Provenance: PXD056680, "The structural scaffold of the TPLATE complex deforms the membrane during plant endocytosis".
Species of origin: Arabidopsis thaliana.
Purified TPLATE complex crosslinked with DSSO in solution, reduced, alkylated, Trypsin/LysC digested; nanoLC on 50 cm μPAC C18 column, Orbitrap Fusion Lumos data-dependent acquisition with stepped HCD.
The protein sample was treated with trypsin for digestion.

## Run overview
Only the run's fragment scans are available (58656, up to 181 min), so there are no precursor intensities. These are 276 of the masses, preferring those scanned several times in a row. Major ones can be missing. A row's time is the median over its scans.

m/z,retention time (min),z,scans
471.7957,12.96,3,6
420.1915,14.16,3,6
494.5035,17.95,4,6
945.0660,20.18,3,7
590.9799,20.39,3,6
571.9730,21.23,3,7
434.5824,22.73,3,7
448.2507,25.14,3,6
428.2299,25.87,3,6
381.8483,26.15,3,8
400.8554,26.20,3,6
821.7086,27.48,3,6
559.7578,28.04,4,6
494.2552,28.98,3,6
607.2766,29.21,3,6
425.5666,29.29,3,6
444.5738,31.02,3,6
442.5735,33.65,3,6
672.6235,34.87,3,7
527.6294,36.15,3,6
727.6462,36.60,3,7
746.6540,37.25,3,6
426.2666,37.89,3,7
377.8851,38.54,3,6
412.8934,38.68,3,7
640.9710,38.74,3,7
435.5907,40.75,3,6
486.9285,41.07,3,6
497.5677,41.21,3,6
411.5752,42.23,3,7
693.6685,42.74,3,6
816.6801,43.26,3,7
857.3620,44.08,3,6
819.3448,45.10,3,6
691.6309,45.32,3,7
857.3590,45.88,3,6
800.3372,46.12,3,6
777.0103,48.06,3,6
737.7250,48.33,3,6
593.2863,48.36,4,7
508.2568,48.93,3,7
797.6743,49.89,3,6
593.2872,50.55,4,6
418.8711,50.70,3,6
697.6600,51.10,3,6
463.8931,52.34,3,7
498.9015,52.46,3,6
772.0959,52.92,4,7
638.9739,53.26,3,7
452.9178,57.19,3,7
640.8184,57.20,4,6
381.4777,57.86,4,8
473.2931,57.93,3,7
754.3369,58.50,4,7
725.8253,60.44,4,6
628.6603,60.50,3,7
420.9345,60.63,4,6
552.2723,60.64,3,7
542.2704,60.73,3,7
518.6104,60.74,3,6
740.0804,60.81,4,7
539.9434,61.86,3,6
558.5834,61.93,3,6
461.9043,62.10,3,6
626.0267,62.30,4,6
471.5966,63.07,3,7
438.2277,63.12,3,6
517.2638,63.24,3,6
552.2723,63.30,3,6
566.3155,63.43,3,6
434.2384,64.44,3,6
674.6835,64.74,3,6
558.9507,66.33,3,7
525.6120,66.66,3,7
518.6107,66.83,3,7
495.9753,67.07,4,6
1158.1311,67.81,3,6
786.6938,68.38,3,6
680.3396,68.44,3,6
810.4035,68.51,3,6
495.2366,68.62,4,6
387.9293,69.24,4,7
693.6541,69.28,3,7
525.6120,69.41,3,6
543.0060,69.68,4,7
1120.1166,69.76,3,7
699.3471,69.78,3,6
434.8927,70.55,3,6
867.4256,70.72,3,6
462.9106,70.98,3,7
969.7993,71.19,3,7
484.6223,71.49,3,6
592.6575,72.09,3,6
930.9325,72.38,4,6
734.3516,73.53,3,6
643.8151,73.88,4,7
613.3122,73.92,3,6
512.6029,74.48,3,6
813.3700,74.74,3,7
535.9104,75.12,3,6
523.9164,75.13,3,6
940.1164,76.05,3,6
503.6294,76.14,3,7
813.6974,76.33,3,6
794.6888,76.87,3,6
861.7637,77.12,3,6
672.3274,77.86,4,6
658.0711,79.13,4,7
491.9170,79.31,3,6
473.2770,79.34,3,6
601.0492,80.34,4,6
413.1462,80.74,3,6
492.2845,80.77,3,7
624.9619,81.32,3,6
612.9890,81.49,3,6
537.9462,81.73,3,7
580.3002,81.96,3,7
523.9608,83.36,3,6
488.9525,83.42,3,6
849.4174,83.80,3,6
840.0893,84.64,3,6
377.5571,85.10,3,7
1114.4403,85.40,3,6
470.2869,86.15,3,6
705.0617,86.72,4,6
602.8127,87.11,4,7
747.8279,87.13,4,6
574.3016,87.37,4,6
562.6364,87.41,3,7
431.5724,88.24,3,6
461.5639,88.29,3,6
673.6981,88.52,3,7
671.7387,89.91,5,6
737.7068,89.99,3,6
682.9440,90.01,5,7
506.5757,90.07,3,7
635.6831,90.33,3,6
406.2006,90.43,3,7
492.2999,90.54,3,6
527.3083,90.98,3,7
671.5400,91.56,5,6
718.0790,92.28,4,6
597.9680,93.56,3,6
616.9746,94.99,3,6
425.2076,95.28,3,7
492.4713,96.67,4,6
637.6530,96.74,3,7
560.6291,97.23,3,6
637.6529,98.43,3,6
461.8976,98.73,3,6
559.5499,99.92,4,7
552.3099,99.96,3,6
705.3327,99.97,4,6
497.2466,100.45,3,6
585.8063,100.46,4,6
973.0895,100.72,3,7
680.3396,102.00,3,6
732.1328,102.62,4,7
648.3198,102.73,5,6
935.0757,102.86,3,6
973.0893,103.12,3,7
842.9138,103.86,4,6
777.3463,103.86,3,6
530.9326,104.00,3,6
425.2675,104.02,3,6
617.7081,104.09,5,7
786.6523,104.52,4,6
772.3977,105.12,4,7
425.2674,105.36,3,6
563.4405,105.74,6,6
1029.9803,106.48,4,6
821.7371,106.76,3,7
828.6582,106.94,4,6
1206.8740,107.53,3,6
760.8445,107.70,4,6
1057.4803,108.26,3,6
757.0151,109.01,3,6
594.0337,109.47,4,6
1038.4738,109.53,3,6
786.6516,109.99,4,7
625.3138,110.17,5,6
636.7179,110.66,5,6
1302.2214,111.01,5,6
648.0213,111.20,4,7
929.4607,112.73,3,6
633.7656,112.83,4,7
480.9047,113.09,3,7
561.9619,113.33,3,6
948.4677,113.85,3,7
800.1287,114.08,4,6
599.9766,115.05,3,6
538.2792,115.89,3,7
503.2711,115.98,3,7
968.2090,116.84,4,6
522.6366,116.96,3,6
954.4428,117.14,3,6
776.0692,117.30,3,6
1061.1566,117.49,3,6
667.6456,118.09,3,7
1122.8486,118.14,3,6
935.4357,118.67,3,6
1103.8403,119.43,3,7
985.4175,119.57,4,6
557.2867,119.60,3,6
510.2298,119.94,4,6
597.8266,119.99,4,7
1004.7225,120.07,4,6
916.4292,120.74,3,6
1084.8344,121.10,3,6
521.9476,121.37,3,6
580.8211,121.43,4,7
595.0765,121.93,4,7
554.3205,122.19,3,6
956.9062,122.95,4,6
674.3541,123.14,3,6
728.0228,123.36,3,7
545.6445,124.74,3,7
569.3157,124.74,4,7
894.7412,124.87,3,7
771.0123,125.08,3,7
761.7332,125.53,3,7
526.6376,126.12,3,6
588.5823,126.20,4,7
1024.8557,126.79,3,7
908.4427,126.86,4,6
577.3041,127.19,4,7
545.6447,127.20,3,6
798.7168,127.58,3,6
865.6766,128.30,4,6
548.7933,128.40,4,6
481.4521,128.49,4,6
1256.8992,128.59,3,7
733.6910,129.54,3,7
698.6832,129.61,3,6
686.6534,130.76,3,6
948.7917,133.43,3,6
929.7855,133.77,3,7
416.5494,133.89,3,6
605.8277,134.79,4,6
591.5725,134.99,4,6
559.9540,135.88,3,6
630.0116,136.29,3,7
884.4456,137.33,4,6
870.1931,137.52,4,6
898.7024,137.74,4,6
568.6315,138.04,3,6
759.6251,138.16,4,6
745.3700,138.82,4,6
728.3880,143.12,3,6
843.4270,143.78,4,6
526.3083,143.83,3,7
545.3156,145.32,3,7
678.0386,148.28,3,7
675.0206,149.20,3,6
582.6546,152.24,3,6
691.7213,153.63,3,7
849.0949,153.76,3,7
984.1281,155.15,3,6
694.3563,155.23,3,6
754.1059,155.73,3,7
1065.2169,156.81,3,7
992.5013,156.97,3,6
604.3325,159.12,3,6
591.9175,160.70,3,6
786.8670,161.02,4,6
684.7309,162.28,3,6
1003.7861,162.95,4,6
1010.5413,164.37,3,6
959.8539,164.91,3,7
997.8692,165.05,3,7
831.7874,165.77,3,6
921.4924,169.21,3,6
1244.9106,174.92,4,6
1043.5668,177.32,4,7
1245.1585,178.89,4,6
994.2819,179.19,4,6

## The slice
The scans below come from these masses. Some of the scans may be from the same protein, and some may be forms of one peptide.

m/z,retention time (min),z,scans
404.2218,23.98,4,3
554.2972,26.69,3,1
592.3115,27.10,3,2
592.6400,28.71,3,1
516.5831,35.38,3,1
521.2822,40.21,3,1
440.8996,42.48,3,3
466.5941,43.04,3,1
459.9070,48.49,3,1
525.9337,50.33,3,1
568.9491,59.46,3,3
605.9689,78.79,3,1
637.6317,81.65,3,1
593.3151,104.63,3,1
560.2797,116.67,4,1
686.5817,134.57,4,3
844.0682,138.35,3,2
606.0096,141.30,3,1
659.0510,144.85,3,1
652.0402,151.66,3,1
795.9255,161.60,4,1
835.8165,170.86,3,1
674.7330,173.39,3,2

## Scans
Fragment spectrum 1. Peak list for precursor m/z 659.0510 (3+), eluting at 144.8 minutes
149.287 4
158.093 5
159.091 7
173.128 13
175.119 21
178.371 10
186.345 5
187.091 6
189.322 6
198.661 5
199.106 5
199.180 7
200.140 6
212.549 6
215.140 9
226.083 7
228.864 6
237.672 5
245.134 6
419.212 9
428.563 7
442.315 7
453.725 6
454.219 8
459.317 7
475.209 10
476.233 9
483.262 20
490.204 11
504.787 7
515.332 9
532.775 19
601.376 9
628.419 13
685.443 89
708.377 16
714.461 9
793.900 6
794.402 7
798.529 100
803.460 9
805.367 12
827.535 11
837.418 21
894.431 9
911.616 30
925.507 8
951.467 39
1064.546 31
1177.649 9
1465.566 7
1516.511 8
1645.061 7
Ion assignments:
158.093  y1-NH3
175.119  y1
483.262  b4
515.332  y4
628.419  y5
685.443  y6
708.377  b6
798.529  y7
837.418  b7
911.616  y8
951.467  b8
1064.546  b9
1177.649  b10
Proposed peptide: [Carbamidomethyl]-IPQSPQENLILGLNLLR
Confidence: 65%
Not ruled out: another sequence or form (prob. 35%)

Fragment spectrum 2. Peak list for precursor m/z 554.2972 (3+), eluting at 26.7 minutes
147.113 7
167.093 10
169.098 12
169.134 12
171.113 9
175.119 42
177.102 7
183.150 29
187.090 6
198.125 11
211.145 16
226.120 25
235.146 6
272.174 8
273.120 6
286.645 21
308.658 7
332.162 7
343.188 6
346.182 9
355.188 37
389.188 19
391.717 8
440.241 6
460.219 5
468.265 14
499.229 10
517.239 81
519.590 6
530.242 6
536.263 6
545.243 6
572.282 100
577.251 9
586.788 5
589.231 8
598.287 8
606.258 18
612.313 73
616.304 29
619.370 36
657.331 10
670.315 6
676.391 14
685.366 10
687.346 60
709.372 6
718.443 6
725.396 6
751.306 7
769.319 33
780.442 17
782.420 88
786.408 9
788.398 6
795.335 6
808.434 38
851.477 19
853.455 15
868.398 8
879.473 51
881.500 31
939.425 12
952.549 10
Ion assignments:
169.098  internal PA
171.113  internal VA
175.119  y1
183.150  internal PL-CO
211.145  internal PL
273.120  y2-NH3
286.645  y5^2
343.188  y6^2
346.182  b7-H2O^2
355.188  b7^2
391.717  y7^2
440.241  b9^2
572.282  y5
612.313  b6
685.366  y6
709.372  b7
780.442  a8
782.420  y7
808.434  b8
851.477  a9
853.455  y8
879.473  b9
Proposed peptide: RPAASEPVAPLPANDR
Confidence: 90%
Not ruled out: none

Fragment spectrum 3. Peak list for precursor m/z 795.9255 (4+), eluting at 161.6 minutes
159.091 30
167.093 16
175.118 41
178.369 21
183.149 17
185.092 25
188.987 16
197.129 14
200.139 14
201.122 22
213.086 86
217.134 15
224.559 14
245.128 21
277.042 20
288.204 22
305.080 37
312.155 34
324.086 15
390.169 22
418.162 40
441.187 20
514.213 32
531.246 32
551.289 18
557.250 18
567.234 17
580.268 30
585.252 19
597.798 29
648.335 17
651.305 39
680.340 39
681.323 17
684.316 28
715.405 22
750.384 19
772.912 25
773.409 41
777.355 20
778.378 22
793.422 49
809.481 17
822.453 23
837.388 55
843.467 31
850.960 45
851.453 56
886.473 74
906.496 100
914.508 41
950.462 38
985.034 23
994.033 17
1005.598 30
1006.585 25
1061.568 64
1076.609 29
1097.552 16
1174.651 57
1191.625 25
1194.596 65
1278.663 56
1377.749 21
Ion assignments:
159.091  W immonium
175.118  y1
580.268  y4
597.798  y9^2
648.335  y10^2
651.305  y5
715.405  b13^2
772.912  b14^2
773.409  b14^2+i
822.453  b15^2
837.388  y6
850.960  b16^2
886.473  b17^2
950.462  y7
985.034  b19-NH3^2
1097.552  y8
1194.596  y9
Proposed peptide: ILNHLLALTTHAMDVGALTPFLWAFEER as its M+1 isotope
Confidence: 90%
Not ruled out: none

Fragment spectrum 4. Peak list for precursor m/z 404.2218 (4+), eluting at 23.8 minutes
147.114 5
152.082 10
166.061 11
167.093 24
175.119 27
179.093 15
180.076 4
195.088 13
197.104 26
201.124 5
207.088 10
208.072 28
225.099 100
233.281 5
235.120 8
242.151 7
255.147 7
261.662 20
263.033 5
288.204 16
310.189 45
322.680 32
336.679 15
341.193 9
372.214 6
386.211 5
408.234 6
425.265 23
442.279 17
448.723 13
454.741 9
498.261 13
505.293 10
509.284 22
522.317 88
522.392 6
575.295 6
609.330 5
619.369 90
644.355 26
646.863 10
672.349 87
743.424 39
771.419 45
Ion assignments:
175.119  y1
197.104  a2
207.088  b2-H2O
225.099  b2
235.120  internal HP
261.662  y4^2
288.204  y2
310.189  y5^2
341.193  internal PSR
408.234  y3-NH3
425.265  y3
448.723  b8^2
498.261  b9^2
505.293  y4-NH3
509.284  internal PSRPA
522.317  y4
619.369  y5
646.863  y11^2
672.349  internal PSRPAY
Proposed peptide: SHPSRPAYVPPHLR
Confidence: 99%
Not ruled out: none

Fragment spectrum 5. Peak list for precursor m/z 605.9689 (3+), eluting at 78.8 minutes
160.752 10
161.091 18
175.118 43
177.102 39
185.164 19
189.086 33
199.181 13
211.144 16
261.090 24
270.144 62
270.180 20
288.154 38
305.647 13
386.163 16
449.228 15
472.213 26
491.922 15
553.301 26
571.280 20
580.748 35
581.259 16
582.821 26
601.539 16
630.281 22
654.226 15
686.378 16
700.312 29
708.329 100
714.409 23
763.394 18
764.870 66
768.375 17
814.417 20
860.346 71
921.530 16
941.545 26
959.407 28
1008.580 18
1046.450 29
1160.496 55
Ion assignments:
161.091  a2
175.118  y1
189.086  b2
270.144  b3-H2O
270.180  internal VLG
288.154  b3
472.213  y3
571.280  y4
580.748  y9^2
630.281  y10^2
700.312  y5
708.329  y12^2
764.870  y13^2
814.417  y14^2
860.346  y6
959.407  y7
1046.450  y8
1160.496  y9
Proposed peptide: TSVLGVVNSVC[Carbamidomethyl]EVC[Carbamidomethyl]HR
Confidence: 99%
Not ruled out: none

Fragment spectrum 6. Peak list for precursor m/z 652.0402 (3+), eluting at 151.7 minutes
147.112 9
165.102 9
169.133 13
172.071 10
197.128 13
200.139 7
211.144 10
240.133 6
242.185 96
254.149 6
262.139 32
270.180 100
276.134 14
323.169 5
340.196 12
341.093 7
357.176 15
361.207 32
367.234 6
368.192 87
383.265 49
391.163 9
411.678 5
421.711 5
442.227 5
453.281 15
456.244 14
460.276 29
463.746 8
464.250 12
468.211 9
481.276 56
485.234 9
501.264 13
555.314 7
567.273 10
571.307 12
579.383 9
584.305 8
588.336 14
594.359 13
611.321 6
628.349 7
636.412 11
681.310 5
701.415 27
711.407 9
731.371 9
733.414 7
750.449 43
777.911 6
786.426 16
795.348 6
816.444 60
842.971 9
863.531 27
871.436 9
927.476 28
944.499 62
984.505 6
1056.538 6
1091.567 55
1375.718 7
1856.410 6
Ion assignments:
147.112  y1
169.133  internal PV-CO
172.071  internal GN
197.128  internal PV
211.144  internal IP
242.185  a2
254.149  internal PVG
262.139  y2
270.180  b2
276.134  internal FQ
357.176  internal QDL
361.207  y3
367.234  internal IPVG
368.192  internal PVGN
383.265  b3
391.163  internal FQD
442.227  internal QVVD
456.244  internal DLQV
460.276  y4
463.746  y8-H2O^2
481.276  internal PVGNI
485.234  internal QDLQ
571.307  y5-NH3
579.383  b5
588.336  y5
636.412  b6
701.415  y6
733.414  b7-NH3
750.449  b7
777.911  y14-NH3^2
786.426  y14^2
816.444  y7
842.971  y15^2
863.531  b8
927.476  y8-NH3
944.499  y8
1091.567  y9
1375.718  y12
Proposed peptide: [Carbamidomethyl]-LVIPVGNIFQDLQVVDK
Confidence: 65%
Not ruled out: another sequence or form (prob. 35%)

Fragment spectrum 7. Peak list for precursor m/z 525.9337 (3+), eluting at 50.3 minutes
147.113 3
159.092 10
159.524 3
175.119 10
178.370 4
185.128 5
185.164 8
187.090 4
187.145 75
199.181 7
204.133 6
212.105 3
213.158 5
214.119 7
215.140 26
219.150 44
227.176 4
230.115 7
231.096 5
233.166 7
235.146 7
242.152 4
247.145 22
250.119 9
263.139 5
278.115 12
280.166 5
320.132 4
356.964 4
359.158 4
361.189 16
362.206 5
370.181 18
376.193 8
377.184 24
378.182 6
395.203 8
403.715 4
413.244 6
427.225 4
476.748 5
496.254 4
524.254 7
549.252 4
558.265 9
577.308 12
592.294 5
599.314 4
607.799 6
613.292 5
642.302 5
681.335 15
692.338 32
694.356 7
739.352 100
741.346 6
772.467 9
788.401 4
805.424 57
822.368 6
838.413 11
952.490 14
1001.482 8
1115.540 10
Ion assignments:
175.119  y1
187.145  a2
214.119  internal VN
215.140  b2
219.150  internal FV-CO
235.146  internal YV-CO
247.145  internal FV
250.119  internal NY-CO
263.139  internal YV
278.115  internal NY
361.189  internal FVN
362.206  b3
370.181  y6^2
376.193  y3
377.184  internal VNY
524.254  internal FVNY
549.252  y9-H2O^2
558.265  y9^2
592.294  b10-NH3^2
607.799  y10^2
642.302  y5
681.335  y11^2
692.338  b12-H2O^2
739.352  y6
788.401  prec^2
838.413  y7
1001.482  y8
1115.540  y9
Proposed peptide: TLFVNYVPHESNR
Confidence: 99%
Not ruled out: none

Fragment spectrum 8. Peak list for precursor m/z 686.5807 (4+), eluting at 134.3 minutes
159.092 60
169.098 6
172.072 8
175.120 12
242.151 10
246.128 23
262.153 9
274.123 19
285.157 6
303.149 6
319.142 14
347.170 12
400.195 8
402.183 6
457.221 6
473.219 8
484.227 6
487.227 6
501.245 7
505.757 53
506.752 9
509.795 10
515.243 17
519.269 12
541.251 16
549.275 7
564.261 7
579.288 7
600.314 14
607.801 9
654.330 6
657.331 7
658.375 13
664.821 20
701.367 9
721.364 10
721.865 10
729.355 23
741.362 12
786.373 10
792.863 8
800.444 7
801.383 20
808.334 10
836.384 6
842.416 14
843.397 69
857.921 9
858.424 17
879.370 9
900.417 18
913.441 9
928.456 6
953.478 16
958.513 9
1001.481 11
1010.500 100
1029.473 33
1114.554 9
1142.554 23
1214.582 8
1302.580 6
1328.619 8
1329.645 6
Ion assignments:
159.092  W immonium
169.098  internal PA
172.072  internal NG
175.120  y1
246.128  internal LC[Carbamidomethyl]-CO
274.123  internal LC[Carbamidomethyl]
285.157  internal ING
319.142  internal NGF
347.170  y3
400.195  b4
457.221  y8^2
487.227  b5
505.757  y9^2
515.243  b9^2
541.251  y4
579.288  y10^2
600.314  b6
607.801  y11^2
654.330  y5
664.821  y12^2
721.364  y13^2
721.865  y13^2+i
729.355  b7
741.362  y6
792.863  y14-NH3^2
801.383  y14^2
842.416  y7
843.397  b8
857.921  y15^2
858.424  y15^2+i
913.441  y8
1001.481  a9
1010.500  y9
1029.473  b9
1142.554  b10
1214.582  y11
1302.580  b11
1328.619  y12
Proposed peptide: RGADSLENWLC[Carbamidomethyl]INGFPATSIH[Carbamidomethyl]GDR
Confidence: 70%
Not ruled out: another sequence or form (prob. 30%)

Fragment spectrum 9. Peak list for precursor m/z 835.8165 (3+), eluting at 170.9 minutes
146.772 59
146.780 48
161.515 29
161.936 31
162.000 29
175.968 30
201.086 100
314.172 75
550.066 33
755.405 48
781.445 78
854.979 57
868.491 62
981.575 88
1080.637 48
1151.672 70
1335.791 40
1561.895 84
Ion assignments:
201.086  b2
314.172  b3
755.405  y7
781.445  y15^2
854.979  y16^2
868.491  y8
981.575  y9
1080.637  y10
1151.672  y11
1335.791  y13
1561.895  y15
Proposed peptide: EALLTLGVFPEALAVLIEALHSAK
Confidence: 90%
Not ruled out: none

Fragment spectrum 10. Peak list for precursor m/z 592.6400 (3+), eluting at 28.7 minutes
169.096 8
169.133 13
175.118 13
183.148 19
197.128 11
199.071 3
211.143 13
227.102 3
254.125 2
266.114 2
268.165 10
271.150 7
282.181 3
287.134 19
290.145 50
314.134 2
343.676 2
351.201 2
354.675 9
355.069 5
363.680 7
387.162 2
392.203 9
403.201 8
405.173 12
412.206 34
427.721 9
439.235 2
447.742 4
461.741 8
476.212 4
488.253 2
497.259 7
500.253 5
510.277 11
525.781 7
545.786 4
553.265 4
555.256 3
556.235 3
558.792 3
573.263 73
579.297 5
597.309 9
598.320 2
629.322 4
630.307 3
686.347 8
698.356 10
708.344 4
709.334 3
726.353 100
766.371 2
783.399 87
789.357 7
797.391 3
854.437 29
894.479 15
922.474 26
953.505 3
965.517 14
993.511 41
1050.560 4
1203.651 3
Ion assignments:
169.096  internal PA
169.133  internal PV-CO
175.118  y1
183.148  internal PL-CO
197.128  internal PV
211.143  internal PL
227.102  internal EP
254.125  b2-NH3
268.165  internal PVA
271.150  b2
282.181  internal APL
287.134  y5^2
290.145  y2
314.134  internal SEP
343.676  y6^2
354.675  b7-H2O^2
363.680  b7^2
387.162  y3-H2O
392.203  y7^2
403.201  b8-H2O^2
405.173  y3
412.206  b8^2
427.721  y8^2
461.741  b9^2
476.212  y4
488.253  b10-H2O^2
497.259  b10^2
510.277  b5
525.781  y10^2
545.786  b11^2
553.265  internal PAASEP
555.256  y5-H2O
556.235  y5-NH3
573.263  y5
579.297  b6-H2O
597.309  b6
686.347  y6
698.356  a7
708.344  b7-H2O
726.353  b7
766.371  y7-NH3
783.399  y7
854.437  y8
894.479  a9
922.474  b9
953.505  y9
965.517  a10
993.511  b10
1050.560  y10
1203.651  b12
Proposed peptide: NRPAASEPVAPLPAN[Deamidated]DR
Confidence: 99%
Not ruled out: none

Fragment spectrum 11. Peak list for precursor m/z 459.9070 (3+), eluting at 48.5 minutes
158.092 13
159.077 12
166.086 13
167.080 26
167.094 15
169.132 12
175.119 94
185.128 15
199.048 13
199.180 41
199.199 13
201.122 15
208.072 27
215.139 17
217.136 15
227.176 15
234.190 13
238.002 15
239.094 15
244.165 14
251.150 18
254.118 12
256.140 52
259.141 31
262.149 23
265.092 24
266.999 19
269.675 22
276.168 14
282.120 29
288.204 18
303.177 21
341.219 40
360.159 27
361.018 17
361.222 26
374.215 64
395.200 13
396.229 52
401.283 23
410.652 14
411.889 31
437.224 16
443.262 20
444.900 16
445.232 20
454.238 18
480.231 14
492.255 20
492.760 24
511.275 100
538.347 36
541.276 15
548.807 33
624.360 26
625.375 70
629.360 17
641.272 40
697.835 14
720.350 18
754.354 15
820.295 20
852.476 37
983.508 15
Ion assignments:
158.092  y1-NH3
175.119  y1
256.140  y4^2
282.120  b2
303.177  y2
360.159  internal LMD
374.215  y3
395.200  b3
454.238  prec-NH3^3
492.255  y8^2
492.760  y8^2+i
511.275  y4
548.807  y9^2
624.360  y5
641.272  b5
754.354  b6
852.476  y7
983.508  y8
Proposed peptide: SH[Carbamidomethyl]LMDLLHAQR
Confidence: 50%
Not ruled out: [Carbamidomethyl]-SHLMDLLHAQR (prob. 20%); another sequence or form (prob. 30%)
Positional isomers that this scan does not fully resolve.

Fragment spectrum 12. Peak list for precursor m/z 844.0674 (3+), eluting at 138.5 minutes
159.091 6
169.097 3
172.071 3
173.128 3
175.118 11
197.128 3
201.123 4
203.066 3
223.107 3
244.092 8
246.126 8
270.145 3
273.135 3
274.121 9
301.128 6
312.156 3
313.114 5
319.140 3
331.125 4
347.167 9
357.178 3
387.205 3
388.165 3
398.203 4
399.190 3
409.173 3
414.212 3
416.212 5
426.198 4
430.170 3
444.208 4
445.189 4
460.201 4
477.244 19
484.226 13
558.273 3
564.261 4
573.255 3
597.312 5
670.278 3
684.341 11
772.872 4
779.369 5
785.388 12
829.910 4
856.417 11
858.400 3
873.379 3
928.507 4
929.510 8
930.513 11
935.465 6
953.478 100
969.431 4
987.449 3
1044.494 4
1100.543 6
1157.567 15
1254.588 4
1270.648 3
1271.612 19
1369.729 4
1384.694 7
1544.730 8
Ion assignments:
159.091  W immonium
169.097  internal PA
172.071  internal NG
173.128  internal SL-CO
175.118  y1
201.123  internal SL
203.066  internal DS
244.092  b3
246.126  internal LC[Carbamidomethyl]-CO
270.145  internal PAT
273.135  internal NW-CO
274.121  internal LC[Carbamidomethyl]
301.128  internal NW
313.114  b4-H2O
319.140  internal NGF
331.125  b4
347.167  y3
357.178  internal LEN
387.205  internal LC[Carbamidomethyl]I
388.165  internal C[Carbamidomethyl]IN
414.212  internal NWL
416.212  a5
426.198  b5-H2O
430.170  internal ENW
444.208  b5
445.189  internal DSLE
460.201  internal WLC[Carbamidomethyl]
477.244  y9^2
484.226  y4
573.255  b6
597.312  y5
684.341  y6
772.872  y14^2
785.388  y7
856.417  y8
873.379  b8
935.465  y9-H2O
953.478  y9
969.431  b9-NH3
1100.543  y10
1157.567  y11
1254.588  y12-NH3
1271.612  y12
1384.694  y13
1544.730  y14
Proposed peptide: GADSLENWLC[Carbamidomethyl]INGFPATSIHGDR
Confidence: 99%
Not ruled out: none

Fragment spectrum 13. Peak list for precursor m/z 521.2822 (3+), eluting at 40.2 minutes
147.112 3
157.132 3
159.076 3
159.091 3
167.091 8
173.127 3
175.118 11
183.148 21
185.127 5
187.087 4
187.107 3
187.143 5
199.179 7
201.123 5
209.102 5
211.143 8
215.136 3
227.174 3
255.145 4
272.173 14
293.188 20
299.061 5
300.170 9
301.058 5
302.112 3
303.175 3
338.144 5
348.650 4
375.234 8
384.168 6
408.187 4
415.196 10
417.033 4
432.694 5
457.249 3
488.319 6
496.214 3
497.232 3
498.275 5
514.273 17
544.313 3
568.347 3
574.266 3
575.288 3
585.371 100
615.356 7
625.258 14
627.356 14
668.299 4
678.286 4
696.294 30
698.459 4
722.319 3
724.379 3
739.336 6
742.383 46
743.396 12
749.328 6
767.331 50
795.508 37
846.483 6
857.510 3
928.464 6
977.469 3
Ion assignments:
159.076  internal TG
173.127  internal TV-CO
175.118  y1
183.148  internal PI-CO
187.143  internal IT-CO
201.123  internal TV
209.102  b2
211.143  internal PI
215.136  internal IT
293.188  y5^2
338.144  b3
348.650  b7^2
375.234  y3
384.168  b8^2
432.694  b9^2
488.319  y4
496.214  b5
568.347  y5-NH3
585.371  y5
625.258  b6
668.299  a7
678.286  b7-H2O
696.294  b7
698.459  y6
739.336  a8
749.328  b8-H2O
767.331  b8
795.508  y7
977.469  b10
Proposed peptide: AHETGEAAPIPITVR
Confidence: 99%
Not ruled out: none

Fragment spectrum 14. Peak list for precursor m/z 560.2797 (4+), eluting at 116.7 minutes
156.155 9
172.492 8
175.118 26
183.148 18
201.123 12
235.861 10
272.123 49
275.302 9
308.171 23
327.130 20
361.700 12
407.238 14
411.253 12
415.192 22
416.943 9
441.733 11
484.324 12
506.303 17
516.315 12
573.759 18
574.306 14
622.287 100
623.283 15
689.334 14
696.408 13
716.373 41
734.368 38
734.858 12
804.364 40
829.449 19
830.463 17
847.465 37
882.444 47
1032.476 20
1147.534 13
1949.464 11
Ion assignments:
175.118  y1
308.171  b3
327.130  internal PND
407.238  b4
415.192  y10^3
441.733  b8^2
506.303  b5
573.759  y9^2
574.306  y4
622.287  y10^2
689.334  y5
804.364  y6
882.444  b8
1032.476  y8
Proposed peptide: VAHVVNFDLPNDIDDYVHR
Confidence: 99%
Not ruled out: none

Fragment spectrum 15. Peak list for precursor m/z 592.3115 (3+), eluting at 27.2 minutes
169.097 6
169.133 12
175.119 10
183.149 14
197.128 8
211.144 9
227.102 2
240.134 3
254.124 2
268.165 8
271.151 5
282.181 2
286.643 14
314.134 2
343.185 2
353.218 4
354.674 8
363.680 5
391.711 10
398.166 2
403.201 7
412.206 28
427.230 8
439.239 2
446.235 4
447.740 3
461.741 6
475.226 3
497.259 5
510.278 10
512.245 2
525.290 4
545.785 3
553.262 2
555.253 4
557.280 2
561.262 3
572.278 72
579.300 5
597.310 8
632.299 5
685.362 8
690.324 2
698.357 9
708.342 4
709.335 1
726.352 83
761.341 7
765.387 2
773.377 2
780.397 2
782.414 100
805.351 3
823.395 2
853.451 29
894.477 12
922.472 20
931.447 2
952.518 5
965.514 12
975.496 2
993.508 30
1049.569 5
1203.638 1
Against scan 10, this peptide measures about 0.99 Da lighter. Recurring here: scan 10's b8^2, b9, b9^2, b10, b10^2, b11^2, b12 and y1. Shifted by that mass, divided by the ion's charge: scan 10's y4 to 475.226, y5 to 572.278, y5^2 to 286.643, y6 to 685.362, y6^2 to 343.185.
Ion assignments:
169.097  internal PA
169.133  internal PV-CO
175.119  y1
183.149  internal PL-CO
197.128  internal PV
211.144  internal PL
227.102  internal EP
240.134  internal PAA
254.124  b2-NH3
268.165  internal PVA
271.151  b2
282.181  internal APL
286.643  y5^2
314.134  internal SEP
343.185  y6^2
354.674  b7-H2O^2
363.680  b7^2
391.711  y7^2
398.166  internal PAND
403.201  b8-H2O^2
412.206  b8^2
427.230  y8^2
439.239  b4
461.741  b9^2
475.226  y4
497.259  b10^2
510.278  b5
525.290  y10^2
545.785  b11^2
553.262  internal PAASEP
555.253  y5-NH3
572.278  y5
579.300  b6-H2O
597.310  b6
685.362  y6
698.357  a7
708.342  b7-H2O
726.352  b7
765.387  y7-NH3
782.414  y7
853.451  y8
894.477  a9
922.472  b9
952.518  y9
965.514  a10
975.496  b10-H2O
993.508  b10
1049.569  y10
1203.638  b12
Proposed peptide: NRPAASEPVAPLPANDR
Confidence: 99%
Not ruled out: none

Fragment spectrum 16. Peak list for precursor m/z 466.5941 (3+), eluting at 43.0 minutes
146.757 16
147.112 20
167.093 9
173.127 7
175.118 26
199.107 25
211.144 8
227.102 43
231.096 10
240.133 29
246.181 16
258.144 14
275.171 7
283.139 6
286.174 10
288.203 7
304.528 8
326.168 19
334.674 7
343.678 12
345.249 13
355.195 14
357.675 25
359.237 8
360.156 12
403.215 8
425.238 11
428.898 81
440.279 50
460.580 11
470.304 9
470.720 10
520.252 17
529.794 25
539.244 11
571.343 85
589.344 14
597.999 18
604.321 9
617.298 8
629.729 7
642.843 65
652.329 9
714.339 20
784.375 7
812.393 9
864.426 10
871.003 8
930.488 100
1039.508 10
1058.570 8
Ion assignments:
147.112  y1
173.127  y3^2
211.144  b2
246.181  y2
286.174  y5^2
326.168  internal PEV
345.249  y3
355.195  internal PEK
360.156  internal PFD
425.238  internal PEVV
428.898  y11^3
529.794  y9^2
571.343  y5
642.843  y11^2
714.339  internal PEKPFD
930.488  y8
1058.570  y9
Proposed peptide: LPEKPFDPEVVK
Confidence: 99%
Not ruled out: none

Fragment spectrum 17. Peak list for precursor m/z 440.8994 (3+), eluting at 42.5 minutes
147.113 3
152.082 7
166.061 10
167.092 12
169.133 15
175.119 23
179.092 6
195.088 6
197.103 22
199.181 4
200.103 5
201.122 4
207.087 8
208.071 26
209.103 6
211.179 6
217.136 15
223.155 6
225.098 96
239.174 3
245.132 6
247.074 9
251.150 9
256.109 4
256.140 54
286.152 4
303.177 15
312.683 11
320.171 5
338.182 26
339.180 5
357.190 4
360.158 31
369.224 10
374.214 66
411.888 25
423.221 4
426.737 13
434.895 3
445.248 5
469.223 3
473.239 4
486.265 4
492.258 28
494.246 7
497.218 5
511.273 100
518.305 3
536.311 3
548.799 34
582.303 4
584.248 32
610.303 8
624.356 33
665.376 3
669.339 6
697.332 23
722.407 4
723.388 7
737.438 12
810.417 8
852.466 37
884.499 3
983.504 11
Ion assignments:
175.119  y1
197.103  a2
200.103  internal AQ
207.087  b2-H2O
209.103  internal HA
217.136  internal LM-CO
223.155  internal HL-CO
225.098  b2
245.132  internal LM
247.074  internal MD
251.150  internal HL
256.140  y4^2
286.152  y2-NH3
303.177  y2
312.683  y5^2
320.171  b3-H2O
338.182  b3
357.190  y3-NH3
360.158  internal LMD
369.224  y6^2
374.214  y3
411.888  y10^3
426.737  y7^2
434.895  prec-H2O^3
469.223  b4
473.239  internal LMDL
492.258  y8^2
494.246  y4-NH3
497.218  internal HLMD
511.273  y4
548.799  y9^2
584.248  b5
624.356  y5
669.339  a6
697.332  b6
737.438  y6
810.417  b7
852.466  y7
983.504  y8
Proposed peptide: SHLMDLLHAQR
Confidence: 99%
Not ruled out: none

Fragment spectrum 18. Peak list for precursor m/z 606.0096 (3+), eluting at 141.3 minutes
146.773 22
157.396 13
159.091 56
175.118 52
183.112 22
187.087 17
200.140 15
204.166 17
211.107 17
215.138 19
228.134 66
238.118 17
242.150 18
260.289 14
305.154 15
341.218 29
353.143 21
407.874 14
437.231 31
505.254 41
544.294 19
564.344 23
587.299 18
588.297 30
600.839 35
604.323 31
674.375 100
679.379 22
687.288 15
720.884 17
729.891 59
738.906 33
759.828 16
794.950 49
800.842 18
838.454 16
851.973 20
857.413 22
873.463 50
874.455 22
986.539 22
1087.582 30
Ion assignments:
175.118  y1
200.140  a2
211.107  b2-NH3
215.138  internal LT
228.134  b2
242.150  internal LQ
341.218  b3
437.231  y6^2
544.294  y8^2
564.344  y4
600.839  y9^2
674.375  y10^2
679.379  y5
729.891  y11-NH3^2
794.950  y12^2
851.973  y13^2
873.463  y6
986.539  y7
1087.582  y8
Proposed peptide: LNLQFLTLH[Carbamidomethyl]DYLLR
Confidence: 90%
Not ruled out: none

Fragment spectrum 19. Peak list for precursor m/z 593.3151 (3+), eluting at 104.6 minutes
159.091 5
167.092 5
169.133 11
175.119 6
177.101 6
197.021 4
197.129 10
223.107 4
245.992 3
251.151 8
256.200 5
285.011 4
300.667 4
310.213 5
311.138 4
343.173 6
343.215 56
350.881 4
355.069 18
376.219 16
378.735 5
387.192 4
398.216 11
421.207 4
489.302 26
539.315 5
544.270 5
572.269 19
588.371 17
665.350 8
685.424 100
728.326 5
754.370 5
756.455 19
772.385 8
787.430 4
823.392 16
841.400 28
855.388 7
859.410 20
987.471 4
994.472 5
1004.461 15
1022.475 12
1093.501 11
Ion assignments: -
Proposed peptide: unknown

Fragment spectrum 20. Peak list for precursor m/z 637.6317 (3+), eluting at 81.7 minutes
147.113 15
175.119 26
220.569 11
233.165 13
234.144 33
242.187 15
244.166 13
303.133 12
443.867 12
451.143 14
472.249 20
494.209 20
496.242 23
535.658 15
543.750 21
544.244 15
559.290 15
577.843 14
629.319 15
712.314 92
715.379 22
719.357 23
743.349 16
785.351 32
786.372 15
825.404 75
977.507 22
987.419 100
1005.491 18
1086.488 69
Ion assignments:
147.113  y1
234.144  y2
494.209  b8^2
496.242  y4
543.750  b9^2
712.314  y6
743.349  b6
825.404  y7
987.419  b8
1086.488  b9
Proposed peptide: [Carbamyl]-SDLRPMEDVLSEFDSK
Confidence: 30%
Not ruled out: another sequence or form (prob. 70%)

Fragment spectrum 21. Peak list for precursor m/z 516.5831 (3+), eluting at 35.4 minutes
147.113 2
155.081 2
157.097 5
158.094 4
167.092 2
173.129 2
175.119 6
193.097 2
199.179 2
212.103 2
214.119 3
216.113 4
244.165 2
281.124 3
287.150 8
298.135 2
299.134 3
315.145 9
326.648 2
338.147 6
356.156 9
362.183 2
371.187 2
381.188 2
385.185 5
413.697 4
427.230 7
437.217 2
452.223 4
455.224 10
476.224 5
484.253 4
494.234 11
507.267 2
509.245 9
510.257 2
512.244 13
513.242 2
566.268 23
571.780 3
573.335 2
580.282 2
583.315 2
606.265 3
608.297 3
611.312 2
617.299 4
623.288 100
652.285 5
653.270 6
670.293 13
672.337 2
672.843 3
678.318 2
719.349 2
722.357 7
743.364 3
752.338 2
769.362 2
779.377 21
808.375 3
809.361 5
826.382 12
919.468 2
Ion assignments:
155.081  internal PG
157.097  internal GV
158.094  y1-NH3
175.119  y1
212.103  internal PGG
214.119  internal GVG
216.113  a1
287.150  a2
299.134  internal PGGS
315.145  b2
356.156  internal PGGSG
452.223  y4
455.224  internal PGGSGV
509.245  y5
566.268  y6
606.265  y7-NH3
608.297  y15-H2O^2
617.299  y15^2
623.288  y7
652.285  b7-H2O
670.293  b7
722.357  y8
769.362  b8
779.377  y9
808.375  b9-H2O
826.382  b9
Proposed peptide: [Carbamidomethyl]-WAPGGSGVGVGGGGGYR
Confidence: 75%
Not ruled out: another sequence or form (prob. 25%)

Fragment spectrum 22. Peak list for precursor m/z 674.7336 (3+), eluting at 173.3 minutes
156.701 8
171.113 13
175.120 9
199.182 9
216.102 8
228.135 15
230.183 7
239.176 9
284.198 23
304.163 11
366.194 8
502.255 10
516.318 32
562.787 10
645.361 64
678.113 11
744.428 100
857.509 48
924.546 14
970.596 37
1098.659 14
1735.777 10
Ion assignments:
171.113  b2
175.120  y1
228.135  internal VQ
284.198  b3
304.163  y2
516.318  y4
645.361  y5
744.428  y6
857.509  y7
924.546  b9
970.596  y8
1098.659  y9
Proposed peptide: GLLLEEGIVQLLVEVLER
Confidence: 99%
Not ruled out: none

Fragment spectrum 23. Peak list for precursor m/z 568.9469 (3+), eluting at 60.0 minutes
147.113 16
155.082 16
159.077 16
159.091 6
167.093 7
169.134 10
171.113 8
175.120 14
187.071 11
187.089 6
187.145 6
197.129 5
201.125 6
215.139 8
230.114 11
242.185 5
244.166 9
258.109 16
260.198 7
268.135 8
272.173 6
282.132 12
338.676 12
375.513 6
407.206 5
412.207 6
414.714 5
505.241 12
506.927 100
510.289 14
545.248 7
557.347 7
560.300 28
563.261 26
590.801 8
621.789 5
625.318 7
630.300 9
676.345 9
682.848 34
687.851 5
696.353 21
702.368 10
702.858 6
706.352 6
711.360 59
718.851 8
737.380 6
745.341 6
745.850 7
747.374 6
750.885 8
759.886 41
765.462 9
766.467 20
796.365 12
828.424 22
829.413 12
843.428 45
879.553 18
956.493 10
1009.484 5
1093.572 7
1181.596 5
Ion assignments:
147.113  y1
155.082  internal PG
159.077  a2
187.071  b2
201.125  internal SL
242.185  y2-H2O
260.198  y2
505.241  b10^2
506.927  y14^3
510.289  y4
563.261  prec-NH3^3
590.801  y10^2
625.318  y5
682.848  y12^2
696.353  y6
711.360  y13^2
750.885  y14-H2O^2
759.886  y14^2
843.428  y7
956.493  y8
1009.484  b10
1093.572  y9
Proposed peptide: ADPGPSSHIFADYSLK
Confidence: 99%
Not ruled out: none

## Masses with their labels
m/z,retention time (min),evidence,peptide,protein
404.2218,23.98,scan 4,SHPSRPAYVPPHLR,RH37
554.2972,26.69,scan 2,RPAASEPVAPLPANDR,RH37
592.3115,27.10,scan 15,NRPAASEPVAPLPANDR,RH37
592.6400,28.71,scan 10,NRPAASEPVAPLPAN[Deamidated]DR,RH37
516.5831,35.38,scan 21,[Carbamidomethyl]-WAPGGSGVGVGGGGGYR (uncertain),"RH37, if the peptide is right"
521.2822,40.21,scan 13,AHETGEAAPIPITVR,MCM5
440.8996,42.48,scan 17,SHLMDLLHAQR,RH37 (or a close relative)
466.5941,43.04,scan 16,LPEKPFDPEVVK,EMB2765 (A0A178VV92)
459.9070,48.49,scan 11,SH[Carbamidomethyl]LMDLLHAQR (uncertain),"RH37 (or a close relative), if the peptide is right"
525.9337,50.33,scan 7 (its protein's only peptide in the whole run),TLFVNYVPHESNR,At3g27700 (rests on one peptide)
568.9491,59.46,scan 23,ADPGPSSHIFADYSLK,CCR4-NOT transcription complex subunit 11 (A0A654G253)
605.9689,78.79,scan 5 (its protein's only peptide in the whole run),TSVLGVVNSVC[Carbamidomethyl]EVC[Carbamidomethyl]HR,Cysteine/Histidine-rich C1 domain family protein (Q9SYI8) (rests on one peptide)
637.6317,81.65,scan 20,[Carbamyl]-SDLRPMEDVLSEFDSK (only a guess),"CCR4-NOT transcription complex subunit 11 (A0A654G253), if the peptide is right"
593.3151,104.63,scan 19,not assigned,-
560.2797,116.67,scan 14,VAHVVNFDLPNDIDDYVHR,RH37 (or a close relative)
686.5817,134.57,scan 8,RGADSLENWLC[Carbamidomethyl]INGFPATSIH[Carbamidomethyl]GDR (uncertain),"RH37, if the peptide is right"
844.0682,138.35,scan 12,GADSLENWLC[Carbamidomethyl]INGFPATSIHGDR,RH37
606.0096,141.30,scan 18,LNLQFLTLH[Carbamidomethyl]DYLLR,EMB2765 (A0A178VV92)
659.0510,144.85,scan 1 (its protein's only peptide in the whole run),[Carbamidomethyl]-IPQSPQENLILGLNLLR (uncertain),"RPN12A, if the peptide is right (rests on one peptide)"
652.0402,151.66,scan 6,[Carbamidomethyl]-LVIPVGNIFQDLQVVDK (uncertain),"Protein-L-isoaspartate O-methyltransferase (A0A654FDX5), if the peptide is right"
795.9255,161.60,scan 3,ILNHLLALTTHAMDVGALTPFLWAFEER as its M+1 isotope,NAD7
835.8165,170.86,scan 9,EALLTLGVFPEALAVLIEALHSAK,VIR
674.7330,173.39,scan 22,GLLLEEGIVQLLVEVLER,VIR

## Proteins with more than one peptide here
- Scans 2, 4, 10, 12, 14, 15 and 17: 6 peptides of DEAD-box ATP-dependent RNA helicase 37 (RH37, Q84W89). These scans cover residues 23-53, 400-410, 430-452 and 487-505 of its 633 residues. 2 of the peptides could also come from a close relative. Scans 8, 11 and 21 may belong here too.
- Scans 9 and 22: 2 peptides of Protein virilizer homolog (VIR, F4J8G7). These scans cover residues 672-695 and 1181-1198 of its 2138 residues.
- Scans 16 and 18: 2 peptides of EMB2765 (AXX17_At2g35650, A0A178VV92). These scans cover residues 70-81 and 500-513 of its 1509 residues.